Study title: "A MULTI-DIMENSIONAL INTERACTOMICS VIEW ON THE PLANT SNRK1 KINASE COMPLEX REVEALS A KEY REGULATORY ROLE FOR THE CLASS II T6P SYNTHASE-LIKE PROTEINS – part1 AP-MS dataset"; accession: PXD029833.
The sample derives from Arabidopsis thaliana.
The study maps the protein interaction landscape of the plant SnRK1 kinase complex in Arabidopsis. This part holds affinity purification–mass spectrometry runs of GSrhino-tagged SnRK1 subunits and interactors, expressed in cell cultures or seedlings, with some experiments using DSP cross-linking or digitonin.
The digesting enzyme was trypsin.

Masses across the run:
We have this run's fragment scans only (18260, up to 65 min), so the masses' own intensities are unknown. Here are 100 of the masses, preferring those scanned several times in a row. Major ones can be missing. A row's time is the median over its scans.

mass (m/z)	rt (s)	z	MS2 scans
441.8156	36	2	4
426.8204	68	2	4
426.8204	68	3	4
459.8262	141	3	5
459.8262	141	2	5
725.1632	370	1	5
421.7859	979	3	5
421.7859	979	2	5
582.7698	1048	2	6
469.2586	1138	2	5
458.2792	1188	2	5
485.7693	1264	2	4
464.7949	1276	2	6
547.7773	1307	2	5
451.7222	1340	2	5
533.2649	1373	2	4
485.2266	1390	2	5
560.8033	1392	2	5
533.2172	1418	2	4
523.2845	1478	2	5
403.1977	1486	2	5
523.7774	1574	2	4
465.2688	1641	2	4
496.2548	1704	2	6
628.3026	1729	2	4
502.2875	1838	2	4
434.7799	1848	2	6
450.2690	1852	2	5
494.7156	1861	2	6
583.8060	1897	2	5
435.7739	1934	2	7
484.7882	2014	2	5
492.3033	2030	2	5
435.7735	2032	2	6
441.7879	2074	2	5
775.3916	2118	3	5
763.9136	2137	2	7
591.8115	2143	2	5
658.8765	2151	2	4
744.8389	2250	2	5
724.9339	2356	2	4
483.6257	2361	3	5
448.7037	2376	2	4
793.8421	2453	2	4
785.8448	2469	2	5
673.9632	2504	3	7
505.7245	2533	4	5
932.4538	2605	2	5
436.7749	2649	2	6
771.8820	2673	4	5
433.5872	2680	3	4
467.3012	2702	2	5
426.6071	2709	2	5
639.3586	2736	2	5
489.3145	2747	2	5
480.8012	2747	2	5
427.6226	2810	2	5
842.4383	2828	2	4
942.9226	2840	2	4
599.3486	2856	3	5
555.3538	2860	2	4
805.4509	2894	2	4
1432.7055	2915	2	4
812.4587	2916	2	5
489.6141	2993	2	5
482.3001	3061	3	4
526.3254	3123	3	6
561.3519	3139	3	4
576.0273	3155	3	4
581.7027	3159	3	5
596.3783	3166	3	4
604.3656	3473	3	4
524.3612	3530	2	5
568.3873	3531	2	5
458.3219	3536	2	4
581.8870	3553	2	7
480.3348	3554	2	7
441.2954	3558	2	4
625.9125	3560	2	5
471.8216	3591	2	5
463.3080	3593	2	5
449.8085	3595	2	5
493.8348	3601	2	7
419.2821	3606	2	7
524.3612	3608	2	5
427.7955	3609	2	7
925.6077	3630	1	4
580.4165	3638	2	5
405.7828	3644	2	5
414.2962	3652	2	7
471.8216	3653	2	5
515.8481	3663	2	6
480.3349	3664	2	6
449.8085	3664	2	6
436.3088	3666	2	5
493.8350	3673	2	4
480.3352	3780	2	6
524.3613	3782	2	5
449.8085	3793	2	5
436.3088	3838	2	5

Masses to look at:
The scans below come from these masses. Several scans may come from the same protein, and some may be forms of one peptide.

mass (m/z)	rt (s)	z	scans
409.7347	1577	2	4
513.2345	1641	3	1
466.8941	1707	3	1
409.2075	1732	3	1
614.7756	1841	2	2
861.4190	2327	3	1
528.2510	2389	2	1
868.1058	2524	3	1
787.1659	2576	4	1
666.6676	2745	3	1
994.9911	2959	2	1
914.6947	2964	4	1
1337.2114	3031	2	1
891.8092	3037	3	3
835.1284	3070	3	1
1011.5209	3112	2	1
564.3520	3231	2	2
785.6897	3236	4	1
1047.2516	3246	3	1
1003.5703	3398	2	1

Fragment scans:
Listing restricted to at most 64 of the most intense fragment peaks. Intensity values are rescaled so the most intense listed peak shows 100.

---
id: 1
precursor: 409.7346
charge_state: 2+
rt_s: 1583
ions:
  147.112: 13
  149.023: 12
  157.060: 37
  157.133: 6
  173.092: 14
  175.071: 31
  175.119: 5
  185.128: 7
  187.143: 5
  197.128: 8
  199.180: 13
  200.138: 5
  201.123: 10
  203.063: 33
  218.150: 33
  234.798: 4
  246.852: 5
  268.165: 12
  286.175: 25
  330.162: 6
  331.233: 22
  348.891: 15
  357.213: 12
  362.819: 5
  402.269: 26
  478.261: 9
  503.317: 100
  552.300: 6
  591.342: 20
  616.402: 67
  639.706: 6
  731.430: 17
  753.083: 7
Rank 1: SDITALAK, confident
Protein: Sucrose nonfermenting 4-like protein (SNF4, Q944A6)
Interpreted peaks: [(147.112, "y1+"), (157.133, "internal-AL-CO"), (173.092, "internal-TA"), (175.071, "a2+"), (185.128, "internal-AL"), (200.138, "y2-H2O+"), (201.123, "y2-NH3+"), (203.063, "b2+"), (218.150, "y2+"), (268.165, "internal-ITA-H2O"), (286.175, "internal-ITA"), (331.233, "y3+"), (357.213, "y7-H2O++"), (402.269, "y4+"), (503.317, "y5+"), (616.402, "y6+"), (731.430, "y7+")]

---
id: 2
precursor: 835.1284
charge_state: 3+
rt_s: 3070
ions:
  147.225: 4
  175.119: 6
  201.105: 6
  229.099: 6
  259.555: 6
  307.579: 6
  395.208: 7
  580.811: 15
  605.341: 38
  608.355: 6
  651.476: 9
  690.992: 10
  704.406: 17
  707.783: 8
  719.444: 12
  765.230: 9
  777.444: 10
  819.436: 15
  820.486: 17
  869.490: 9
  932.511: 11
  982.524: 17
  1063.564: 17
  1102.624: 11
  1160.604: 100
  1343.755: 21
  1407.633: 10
Rank 1: IEIHLLTPQGLQPMLDVPIYGR, confident
Protein: DNA damage-binding protein 1a (DDB1A, Q9M0V3)
Interpreted peaks: [(175.119, "y1+"), (201.105, "internal-PM-CO"), (229.099, "internal-PM"), (395.208, "y3+"), (580.811, "y10++"), (605.341, "y5+"), (608.355, "b11++"), (704.406, "y6+"), (719.444, "b6+"), (777.444, "b14-H2O++"), (819.436, "y7+"), (820.486, "b7+"), (932.511, "y8+"), (1063.564, "y9+"), (1102.624, "b10+"), (1160.604, "y10+"), (1343.755, "b12+")]

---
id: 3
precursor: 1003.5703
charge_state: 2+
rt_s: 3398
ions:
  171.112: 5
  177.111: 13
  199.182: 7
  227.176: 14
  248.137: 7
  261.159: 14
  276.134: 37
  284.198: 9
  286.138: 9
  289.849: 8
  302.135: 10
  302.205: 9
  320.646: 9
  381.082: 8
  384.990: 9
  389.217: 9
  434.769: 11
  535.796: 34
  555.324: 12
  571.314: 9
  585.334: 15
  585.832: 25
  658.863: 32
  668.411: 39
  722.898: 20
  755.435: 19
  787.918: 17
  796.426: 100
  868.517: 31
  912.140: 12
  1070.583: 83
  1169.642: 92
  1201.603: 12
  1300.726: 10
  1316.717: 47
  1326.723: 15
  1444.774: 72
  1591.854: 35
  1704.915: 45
Rank 1: RVEGIISLSDVFQFLLGL, confident
Protein: Sucrose nonfermenting 4-like protein (SNF4, Q944A6)
Interpreted peaks: [(171.112, "y2-H2O+"), (227.176, "internal-II"), (248.137, "internal-FQ-CO"), (261.159, "internal-FL"), (276.134, "internal-FQ"), (284.198, "y3-H2O+"), (286.138, "internal-VEG"), (302.135, "internal-SDV"), (302.205, "y3+"), (389.217, "internal-QFL"), (535.796, "b10++"), (555.324, "b5+"), (585.334, "b11++"), (658.863, "b12++"), (668.411, "b6+"), (722.898, "b13++"), (755.435, "b7+"), (787.918, "b14-NH3++"), (796.426, "b14++"), (868.517, "b8+"), (1070.583, "b10+"), (1169.642, "b11+"), (1316.717, "b12+"), (1444.774, "b13+"), (1591.854, "b14+"), (1704.915, "b15+")]

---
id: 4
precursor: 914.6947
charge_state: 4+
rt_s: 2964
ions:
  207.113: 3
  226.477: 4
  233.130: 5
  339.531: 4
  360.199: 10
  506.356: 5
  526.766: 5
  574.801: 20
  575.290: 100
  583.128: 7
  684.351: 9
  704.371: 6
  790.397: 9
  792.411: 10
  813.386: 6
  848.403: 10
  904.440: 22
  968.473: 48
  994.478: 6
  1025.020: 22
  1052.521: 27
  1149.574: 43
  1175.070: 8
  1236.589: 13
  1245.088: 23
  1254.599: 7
Rank 1: AYAQIHLDDMTVHQALQLGQDASPPYGIFN[+0.9840]GQR, fairly confident
Protein: Sucrose nonfermenting 4-like protein (SNF4, Q944A6)
Interpreted peaks: [(207.113, "a2+"), (360.199, "y3+"), (526.766, "y9++"), (575.290, "y10++"), (684.351, "b6+"), (792.411, "y7+"), (904.440, "b16++"), (968.473, "b17++"), (1025.020, "b18++"), (1052.521, "y9+"), (1149.574, "y10+"), (1175.070, "b21++"), (1236.589, "y11+"), (1245.088, "b23-H2O++")]

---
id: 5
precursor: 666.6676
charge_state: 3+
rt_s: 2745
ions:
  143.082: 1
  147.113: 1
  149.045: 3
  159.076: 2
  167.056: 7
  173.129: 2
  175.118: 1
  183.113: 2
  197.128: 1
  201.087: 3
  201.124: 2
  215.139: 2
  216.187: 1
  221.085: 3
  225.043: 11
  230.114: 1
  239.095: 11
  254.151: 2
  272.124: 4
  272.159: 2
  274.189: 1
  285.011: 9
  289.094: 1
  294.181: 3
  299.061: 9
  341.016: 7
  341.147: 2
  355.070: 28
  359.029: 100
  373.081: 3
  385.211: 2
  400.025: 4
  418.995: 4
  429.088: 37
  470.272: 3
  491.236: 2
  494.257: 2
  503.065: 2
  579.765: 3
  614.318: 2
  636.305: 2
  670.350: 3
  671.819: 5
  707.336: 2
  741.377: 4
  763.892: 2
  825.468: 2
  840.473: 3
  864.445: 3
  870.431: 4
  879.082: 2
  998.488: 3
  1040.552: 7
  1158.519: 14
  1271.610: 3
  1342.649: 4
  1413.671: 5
Rank 1: ISAAEIAAIC[+57.0215]QEAGMHAVR, confident
Protein: 26S proteasome regulatory subunit 6B homolog (RPT3, Q9SEI4)
Interpreted peaks: [(173.129, "a2+"), (175.118, "y1+"), (183.113, "b2-H2O+"), (201.124, "b2+"), (230.114, "internal-SAA"), (254.151, "b3-H2O+"), (272.124, "internal-AAE"), (272.159, "b3+"), (274.189, "y2+"), (385.211, "internal-AAEI"), (491.236, "y9-NH3++"), (579.765, "y10++"), (636.305, "y11++"), (670.350, "y6+"), (671.819, "y12++"), (707.336, "y13++"), (741.377, "y7+"), (763.892, "y14++"), (840.473, "b9+"), (870.431, "y8+"), (998.488, "y9+"), (1158.519, "y10+"), (1271.610, "y11+"), (1342.649, "y12+"), (1413.671, "y13+")]

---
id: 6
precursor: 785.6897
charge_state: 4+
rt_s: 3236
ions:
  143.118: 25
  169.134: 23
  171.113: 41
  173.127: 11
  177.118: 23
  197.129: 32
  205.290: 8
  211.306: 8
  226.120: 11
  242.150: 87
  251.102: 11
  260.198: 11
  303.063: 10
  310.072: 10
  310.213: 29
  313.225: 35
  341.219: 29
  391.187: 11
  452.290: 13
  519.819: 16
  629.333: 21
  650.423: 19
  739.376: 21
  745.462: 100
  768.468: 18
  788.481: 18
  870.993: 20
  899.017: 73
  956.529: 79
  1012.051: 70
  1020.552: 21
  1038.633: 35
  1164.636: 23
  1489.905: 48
Rank 1: VAAVPVIYSSLQDGSYPQLLHLASLSGILK, fairly confident
Protein: Sucrose nonfermenting 4-like protein (SNF4, Q944A6)
Interpreted peaks: [(143.118, "a2+"), (169.134, "internal-VP-CO"), (171.113, "b2+"), (197.129, "internal-VP"), (226.120, "internal-PQ"), (242.150, "b3+"), (251.102, "internal-YS"), (260.198, "y2+"), (310.213, "internal-PVI"), (313.225, "a4+"), (341.219, "b4+"), (452.290, "internal-PQLL"), (519.819, "y10++"), (650.423, "b7+"), (745.462, "y14++"), (788.481, "y8+"), (899.017, "y17++"), (956.529, "y18++"), (1012.051, "y19-NH3++"), (1020.552, "y19++"), (1038.633, "y10+"), (1489.905, "y14+")]

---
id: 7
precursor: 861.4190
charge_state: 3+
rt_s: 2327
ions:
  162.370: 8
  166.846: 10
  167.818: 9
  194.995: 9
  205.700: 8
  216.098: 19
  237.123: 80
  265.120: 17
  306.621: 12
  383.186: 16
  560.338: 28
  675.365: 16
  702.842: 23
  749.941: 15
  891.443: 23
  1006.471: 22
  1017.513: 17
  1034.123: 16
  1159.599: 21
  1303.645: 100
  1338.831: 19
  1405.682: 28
Rank 1: TYNTAADSLLQTPTVDSEN[+0.9840]GVKEK, fairly confident
Protein: Probable nucleolar protein 5-1 (NOP5-1, O04658)
Interpreted peaks: [(216.098, "internal-NT"), (237.123, "a2+"), (265.120, "b2+"), (560.338, "y5+"), (675.365, "y6+"), (702.842, "y13++"), (891.443, "y8+"), (1006.471, "y9+"), (1303.645, "y12+")]

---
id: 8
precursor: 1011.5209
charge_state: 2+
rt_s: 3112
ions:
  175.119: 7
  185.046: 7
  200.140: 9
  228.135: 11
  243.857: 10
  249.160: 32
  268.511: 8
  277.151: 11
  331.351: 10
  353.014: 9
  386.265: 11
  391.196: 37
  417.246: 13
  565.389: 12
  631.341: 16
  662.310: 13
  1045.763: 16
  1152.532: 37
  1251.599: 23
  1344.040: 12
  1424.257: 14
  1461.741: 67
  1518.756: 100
Rank 1: YINLGPIVDFC[+57.0215]VVDLER, confident
Protein: DNA damage-binding protein 1a (DDB1A, Q9M0V3)
Interpreted peaks: [(175.119, "y1+"), (200.140, "internal-IN-CO"), (228.135, "internal-IN"), (249.160, "a2+"), (277.151, "b2+"), (391.196, "b3+"), (417.246, "y3+"), (631.341, "y5+"), (1152.532, "y9+"), (1251.599, "y10+"), (1461.741, "y12+"), (1518.756, "y13+")]

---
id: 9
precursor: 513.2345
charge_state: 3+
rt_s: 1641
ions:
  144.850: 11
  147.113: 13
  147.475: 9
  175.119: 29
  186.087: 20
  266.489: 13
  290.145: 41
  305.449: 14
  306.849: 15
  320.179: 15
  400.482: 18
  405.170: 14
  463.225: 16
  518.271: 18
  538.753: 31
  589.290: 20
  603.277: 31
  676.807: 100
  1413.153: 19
Rank 1: ANFESREDALDDR, confident
Protein: hypothetical protein (AT9943_LOCUS7684, A0A7G2E904)
Interpreted peaks: [(175.119, "y1+"), (186.087, "b2+"), (290.145, "y2+"), (405.170, "y3+"), (538.753, "y9++"), (589.290, "y5+"), (603.277, "y10++"), (676.807, "y11++")]

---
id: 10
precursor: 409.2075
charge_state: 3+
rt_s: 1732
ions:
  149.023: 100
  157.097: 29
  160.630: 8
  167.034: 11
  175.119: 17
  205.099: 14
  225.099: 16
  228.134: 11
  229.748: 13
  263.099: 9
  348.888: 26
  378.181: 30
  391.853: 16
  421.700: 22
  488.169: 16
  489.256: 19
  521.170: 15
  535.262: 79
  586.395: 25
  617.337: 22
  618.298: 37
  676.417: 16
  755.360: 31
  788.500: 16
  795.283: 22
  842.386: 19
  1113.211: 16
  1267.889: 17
Rank 1: GVGGLSHEQWR, confident
Protein: DNA damage-binding protein 1a (DDB1A, Q9M0V3) (or a close relative)
Interpreted peaks: [(157.097, "b2+"), (175.119, "y1+"), (225.099, "internal-SH"), (228.134, "internal-GGL"), (378.181, "y5++"), (421.700, "y6++"), (489.256, "y3+"), (535.262, "y9++"), (618.298, "y4+"), (755.360, "y5+"), (842.386, "y6+")]

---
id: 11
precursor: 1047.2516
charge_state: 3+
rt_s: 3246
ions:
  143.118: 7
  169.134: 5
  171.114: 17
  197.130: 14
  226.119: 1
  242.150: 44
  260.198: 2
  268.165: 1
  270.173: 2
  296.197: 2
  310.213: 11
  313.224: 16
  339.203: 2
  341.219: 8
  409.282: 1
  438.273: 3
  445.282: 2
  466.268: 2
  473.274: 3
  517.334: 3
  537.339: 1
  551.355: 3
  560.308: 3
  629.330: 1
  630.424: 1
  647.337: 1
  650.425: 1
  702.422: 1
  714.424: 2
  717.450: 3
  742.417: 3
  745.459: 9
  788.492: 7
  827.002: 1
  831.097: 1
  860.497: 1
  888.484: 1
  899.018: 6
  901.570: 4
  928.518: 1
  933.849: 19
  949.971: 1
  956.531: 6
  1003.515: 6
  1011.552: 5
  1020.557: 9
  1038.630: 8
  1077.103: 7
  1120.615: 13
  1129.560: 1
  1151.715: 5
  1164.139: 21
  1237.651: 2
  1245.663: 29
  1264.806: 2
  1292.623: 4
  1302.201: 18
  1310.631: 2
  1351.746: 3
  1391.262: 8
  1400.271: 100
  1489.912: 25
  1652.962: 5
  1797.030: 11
The same neutral mass as scan 6, in a different charge state and at about the same time. Recurring here: that scan's y2+, y8+, y10+, y14+, y14++, y17++, y18++ and y19++.
Rank 1: VAAVPVIYSSLQDGSYPQLLHLASLSGILK, confident
Protein: Sucrose nonfermenting 4-like protein (SNF4, Q944A6)
Interpreted peaks: [(143.118, "a2+"), (169.134, "internal-VP-CO"), (171.114, "b2+"), (197.130, "internal-VP"), (226.119, "internal-PQ"), (242.150, "b3+"), (260.198, "y2+"), (268.165, "internal-AVP"), (296.197, "internal-VPV"), (310.213, "internal-PVI"), (313.224, "a4+"), (339.203, "internal-PQL"), (341.219, "b4+"), (409.282, "internal-VPVI"), (438.273, "b5+"), (473.274, "internal-PVIY"), (517.334, "y5+"), (537.339, "b6+"), (560.308, "internal-PVIYS"), (630.424, "y6+"), (647.337, "internal-PVIYSS"), (650.425, "b7+"), (717.450, "y7+"), (745.459, "y14++"), (788.492, "y8+"), (827.002, "y15++"), (899.018, "y17++"), (901.570, "y9+"), (956.531, "y18++"), (1011.552, "y19-H2O++"), (1020.557, "y19++"), (1038.630, "y10+"), (1077.103, "y20++"), (1120.615, "y21++"), (1151.715, "y11+"), (1164.139, "y22++"), (1245.663, "y23++"), (1264.806, "y12+"), (1302.201, "y24++"), (1351.746, "y25++"), (1391.262, "y26-H2O++"), (1400.271, "y26++"), (1489.912, "y14+"), (1652.962, "y15+"), (1797.030, "y17+")]

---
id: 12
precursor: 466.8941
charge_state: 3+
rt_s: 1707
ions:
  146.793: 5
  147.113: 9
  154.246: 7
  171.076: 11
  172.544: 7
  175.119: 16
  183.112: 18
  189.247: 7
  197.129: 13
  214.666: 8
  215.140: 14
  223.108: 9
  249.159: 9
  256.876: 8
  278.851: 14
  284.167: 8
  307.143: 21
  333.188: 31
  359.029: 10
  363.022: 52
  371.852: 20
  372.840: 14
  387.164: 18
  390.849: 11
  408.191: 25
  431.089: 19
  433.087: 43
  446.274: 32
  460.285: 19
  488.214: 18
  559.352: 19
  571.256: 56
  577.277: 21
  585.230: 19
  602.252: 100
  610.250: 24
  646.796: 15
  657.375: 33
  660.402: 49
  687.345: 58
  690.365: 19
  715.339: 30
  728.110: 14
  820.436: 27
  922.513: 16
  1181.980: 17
Rank 1: RDDTNILYTC[+57.0215]K, confident
Protein: Chaperone protein dnaJ A6, chloroplastic (DJA6, Q9SJZ7)
Interpreted peaks: [(147.113, "y1+"), (307.143, "y2+"), (387.164, "b3+"), (408.191, "y3+"), (488.214, "b4+"), (571.256, "y4+"), (585.230, "b5-NH3+"), (602.252, "b5+"), (687.345, "a6+"), (715.339, "b6+")]

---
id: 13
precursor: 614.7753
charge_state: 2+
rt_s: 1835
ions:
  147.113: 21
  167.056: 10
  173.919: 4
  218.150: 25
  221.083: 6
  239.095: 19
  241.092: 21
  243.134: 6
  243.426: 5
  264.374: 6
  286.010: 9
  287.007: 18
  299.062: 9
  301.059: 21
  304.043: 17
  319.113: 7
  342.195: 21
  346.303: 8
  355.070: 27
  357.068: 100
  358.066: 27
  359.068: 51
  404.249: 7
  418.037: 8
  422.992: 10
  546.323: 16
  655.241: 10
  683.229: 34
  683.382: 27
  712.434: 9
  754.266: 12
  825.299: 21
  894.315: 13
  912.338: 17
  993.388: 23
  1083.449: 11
Rank 1: C[+39.9949]C[+57.0215]LEHAASVAK, fairly confident
Protein: Chaperonin 60 subunit beta 2, chloroplastic (CPN60B2, Q9LJE4) (or a close relative)
Interpreted peaks: [(147.113, "y1+"), (218.150, "y2+"), (304.043, "b2+"), (342.195, "y7++"), (404.249, "y4+"), (546.323, "y6+"), (683.229, "b5+"), (683.382, "y7+"), (754.266, "b6+"), (825.299, "b7+"), (894.315, "b8-H2O+"), (912.338, "b8+"), (993.388, "b9-H2O+")]

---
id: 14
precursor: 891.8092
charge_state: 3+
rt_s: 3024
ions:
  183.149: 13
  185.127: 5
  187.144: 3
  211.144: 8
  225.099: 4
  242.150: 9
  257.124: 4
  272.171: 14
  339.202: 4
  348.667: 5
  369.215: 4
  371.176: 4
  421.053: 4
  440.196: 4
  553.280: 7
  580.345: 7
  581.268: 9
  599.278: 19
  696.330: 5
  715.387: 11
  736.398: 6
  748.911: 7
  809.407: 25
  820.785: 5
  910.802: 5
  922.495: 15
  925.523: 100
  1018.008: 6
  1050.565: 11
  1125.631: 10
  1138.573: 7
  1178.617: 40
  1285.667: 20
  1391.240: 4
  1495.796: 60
Rank 1: HSSSSLPILQQPIC[+57.0215]SIPLGTWVPR, confident
Protein: Sucrose nonfermenting 4-like protein (SNF4, Q944A6)
Interpreted peaks: [(183.149, "internal-LP-CO"), (211.144, "internal-LP"), (225.099, "b2+"), (242.150, "internal-LQ"), (257.124, "internal-QQ"), (272.171, "y2+"), (339.202, "internal-QPI"), (348.667, "b7++"), (369.215, "internal-PLGT"), (371.176, "internal-PIC[+57.0215]"), (580.345, "internal-PILQQ"), (581.268, "b6-H2O+"), (599.278, "b6+"), (696.330, "b7+"), (715.387, "y6+"), (809.407, "b8+"), (922.495, "b9+"), (925.523, "y8+"), (1050.565, "b10+"), (1125.631, "y10+"), (1178.617, "b11+"), (1285.667, "y11+"), (1495.796, "y13+")]

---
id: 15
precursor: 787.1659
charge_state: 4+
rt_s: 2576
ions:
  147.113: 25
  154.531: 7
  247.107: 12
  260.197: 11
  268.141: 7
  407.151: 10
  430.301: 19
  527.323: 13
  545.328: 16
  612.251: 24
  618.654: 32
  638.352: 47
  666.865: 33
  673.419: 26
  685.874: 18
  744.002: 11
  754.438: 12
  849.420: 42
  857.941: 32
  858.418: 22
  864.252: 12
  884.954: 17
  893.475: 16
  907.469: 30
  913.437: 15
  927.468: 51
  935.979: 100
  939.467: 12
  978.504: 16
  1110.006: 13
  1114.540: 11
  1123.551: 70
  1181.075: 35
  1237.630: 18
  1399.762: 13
Rank 1: QYDGSGRPYPRPLVQVGPYDNLKDVALK, fairly confident
Protein: Sucrose nonfermenting 4-like protein (SNF4, Q944A6)
Interpreted peaks: [(147.113, "y1+"), (260.197, "y2+"), (407.151, "b3+"), (430.301, "y4+"), (527.323, "y5-H2O+"), (545.328, "y5+"), (638.352, "y11++"), (666.865, "y12++"), (673.419, "y6+"), (849.420, "b15-NH3++"), (857.941, "b15++"), (907.469, "b16++"), (927.468, "b17-NH3++"), (935.979, "b17++"), (1114.540, "b20-H2O++"), (1123.551, "b20++")]

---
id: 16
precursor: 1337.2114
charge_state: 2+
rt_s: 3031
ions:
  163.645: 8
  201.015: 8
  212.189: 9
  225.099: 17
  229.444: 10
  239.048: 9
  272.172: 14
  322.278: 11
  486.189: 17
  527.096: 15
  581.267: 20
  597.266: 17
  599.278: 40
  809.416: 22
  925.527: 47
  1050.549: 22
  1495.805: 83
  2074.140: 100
The same neutral mass as scan 14, at another charge and at about the same time. Recurring here: scan 14's b2+, b6+, b8+, b10+, y2+, y8+ and y13+.
Rank 1: HSSSSLPILQQPIC[+57.0215]SIPLGTWVPR, fairly confident
Protein: Sucrose nonfermenting 4-like protein (SNF4, Q944A6)
Interpreted peaks: [(225.099, "b2+"), (272.172, "y2+"), (486.189, "b5+"), (581.267, "b6-H2O+"), (599.278, "b6+"), (809.416, "b8+"), (925.527, "y8+"), (1050.549, "b10+"), (1495.805, "y13+")]

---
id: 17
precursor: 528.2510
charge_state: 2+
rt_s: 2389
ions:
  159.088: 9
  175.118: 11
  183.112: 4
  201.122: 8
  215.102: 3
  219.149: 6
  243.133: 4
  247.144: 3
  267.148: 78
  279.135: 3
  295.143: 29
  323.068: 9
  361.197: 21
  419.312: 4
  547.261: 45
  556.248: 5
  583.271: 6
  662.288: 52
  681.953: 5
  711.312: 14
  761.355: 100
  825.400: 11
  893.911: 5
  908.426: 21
Rank 1: FFVDGEWR, confident
Protein: Sucrose nonfermenting 4-like protein (SNF4, Q944A6)
Interpreted peaks: [(175.118, "y1+"), (215.102, "internal-VD"), (219.149, "internal-FV-CO"), (247.144, "internal-FV"), (267.148, "a2+"), (295.143, "b2+"), (361.197, "y2+"), (547.261, "y4+"), (662.288, "y5+"), (761.355, "y6+"), (908.426, "y7+")]

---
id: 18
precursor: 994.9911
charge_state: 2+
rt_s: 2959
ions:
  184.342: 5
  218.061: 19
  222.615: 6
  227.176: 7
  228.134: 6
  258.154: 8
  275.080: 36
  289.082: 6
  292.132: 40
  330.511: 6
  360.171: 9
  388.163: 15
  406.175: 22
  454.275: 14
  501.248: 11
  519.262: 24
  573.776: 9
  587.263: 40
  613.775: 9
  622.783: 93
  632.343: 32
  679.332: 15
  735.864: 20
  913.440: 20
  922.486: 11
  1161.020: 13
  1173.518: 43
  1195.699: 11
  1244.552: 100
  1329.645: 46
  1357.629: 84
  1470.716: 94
Rank 1: RTPVSNEEMEAILLGGC[+57.0215]I, confident
Protein: Uncharacterized protein (Q8LC23)
Interpreted peaks: [(218.061, "internal-GC[+57.0215]"), (227.176, "internal-IL"), (228.134, "internal-LGG"), (258.154, "b2+"), (275.080, "internal-GGC[+57.0215]"), (292.132, "y2+"), (388.163, "y4-H2O+"), (406.175, "y4+"), (454.275, "b4+"), (519.262, "y5+"), (587.263, "b10++"), (613.775, "b11-H2O++"), (622.783, "b11++"), (632.343, "y6+"), (679.332, "b12++"), (735.864, "b13++"), (913.440, "b8+"), (1173.518, "b10+"), (1244.552, "b11+"), (1329.645, "a12+"), (1357.629, "b12+"), (1470.716, "b13+")]

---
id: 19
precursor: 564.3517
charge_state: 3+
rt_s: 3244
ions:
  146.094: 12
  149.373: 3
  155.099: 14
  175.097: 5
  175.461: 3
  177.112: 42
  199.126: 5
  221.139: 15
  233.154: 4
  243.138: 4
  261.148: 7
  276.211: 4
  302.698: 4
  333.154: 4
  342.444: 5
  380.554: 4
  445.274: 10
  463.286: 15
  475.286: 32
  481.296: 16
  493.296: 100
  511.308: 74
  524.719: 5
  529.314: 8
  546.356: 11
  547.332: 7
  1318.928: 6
Rank 1: no confident match

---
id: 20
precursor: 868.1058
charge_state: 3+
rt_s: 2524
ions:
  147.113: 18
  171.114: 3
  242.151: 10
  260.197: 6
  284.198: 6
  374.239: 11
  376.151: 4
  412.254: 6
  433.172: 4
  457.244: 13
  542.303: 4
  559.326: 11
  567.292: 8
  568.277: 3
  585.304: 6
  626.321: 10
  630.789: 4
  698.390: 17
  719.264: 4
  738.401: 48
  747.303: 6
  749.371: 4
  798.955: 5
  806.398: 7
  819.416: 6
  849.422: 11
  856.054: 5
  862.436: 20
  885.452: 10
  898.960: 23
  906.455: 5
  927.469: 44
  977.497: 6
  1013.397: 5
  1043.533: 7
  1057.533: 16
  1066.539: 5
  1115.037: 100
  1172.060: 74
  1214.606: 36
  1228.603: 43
Rank 1: [-17.0265]-QYDGSGRPYPRPLVQVGPYDNLK, fairly confident
Protein: Sucrose nonfermenting 4-like protein (SNF4, Q944A6)
Interpreted peaks: [(147.113, "y1+"), (260.197, "y2+"), (374.239, "y3+"), (376.151, "internal-PYD"), (433.172, "internal-GPYD"), (630.789, "b11++"), (738.401, "y20+++"), (747.303, "b7+"), (749.371, "y6+"), (806.398, "y7+"), (849.422, "b15++"), (862.436, "prec-NH3+++"), (898.960, "b16++"), (927.469, "b17++"), (1057.533, "b19++"), (1115.037, "b20++"), (1172.060, "b21++"), (1228.603, "b22++")]

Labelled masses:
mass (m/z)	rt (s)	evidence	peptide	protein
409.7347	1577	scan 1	SDITALAK	SNF4
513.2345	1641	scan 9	ANFESREDALDDR	hypothetical protein (A0A7G2E904)
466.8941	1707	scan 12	RDDTNILYTC[+57.0215]K	DJA6
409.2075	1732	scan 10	GVGGLSHEQWR	DDB1A (or a close relative)
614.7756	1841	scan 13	C[+39.9949]C[+57.0215]LEHAASVAK	CPN60B2 (or a close relative)
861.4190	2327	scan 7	TYNTAADSLLQTPTVDSEN[+0.9840]GVKEK	NOP5-1
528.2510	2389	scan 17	FFVDGEWR	SNF4
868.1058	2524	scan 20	[-17.0265]-QYDGSGRPYPRPLVQVGPYDNLK	SNF4
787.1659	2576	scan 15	QYDGSGRPYPRPLVQVGPYDNLKDVALK	SNF4
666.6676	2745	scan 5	ISAAEIAAIC[+57.0215]QEAGMHAVR	RPT3
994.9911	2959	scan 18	RTPVSNEEMEAILLGGC[+57.0215]I	Uncharacterized protein (Q8LC23)
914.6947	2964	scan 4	AYAQIHLDDMTVHQALQLGQDASPPYGIFN[+0.9840]GQR	SNF4
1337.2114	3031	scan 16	HSSSSLPILQQPIC[+57.0215]SIPLGTWVPR	SNF4
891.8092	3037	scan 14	HSSSSLPILQQPIC[+57.0215]SIPLGTWVPR	SNF4
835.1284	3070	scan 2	IEIHLLTPQGLQPMLDVPIYGR	DDB1A
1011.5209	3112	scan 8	YINLGPIVDFC[+57.0215]VVDLER	DDB1A
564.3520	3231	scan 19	no label	-
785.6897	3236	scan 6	VAAVPVIYSSLQDGSYPQLLHLASLSGILK	SNF4
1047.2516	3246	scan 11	VAAVPVIYSSLQDGSYPQLLHLASLSGILK	SNF4
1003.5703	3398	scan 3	RVEGIISLSDVFQFLLGL	SNF4

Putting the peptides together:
- Scans 1, 3, 4, 6, 11, 14, 15, 16, 17 and 20: 8 peptides of Sucrose nonfermenting 4-like protein (SNF4, Q944A6). These scans cover residues 74-81, 252-279, 285-314, 322-345, 394-401, 404-436 and 470-487 of its 487 residues.
- Scans 2, 8 and 10: 3 peptides of DNA damage-binding protein 1a (DDB1A, Q9M0V3). These scans cover residues 40-61, 345-361 and 1022-1032 of its 1088 residues. 1 of the peptides could also come from a close relative.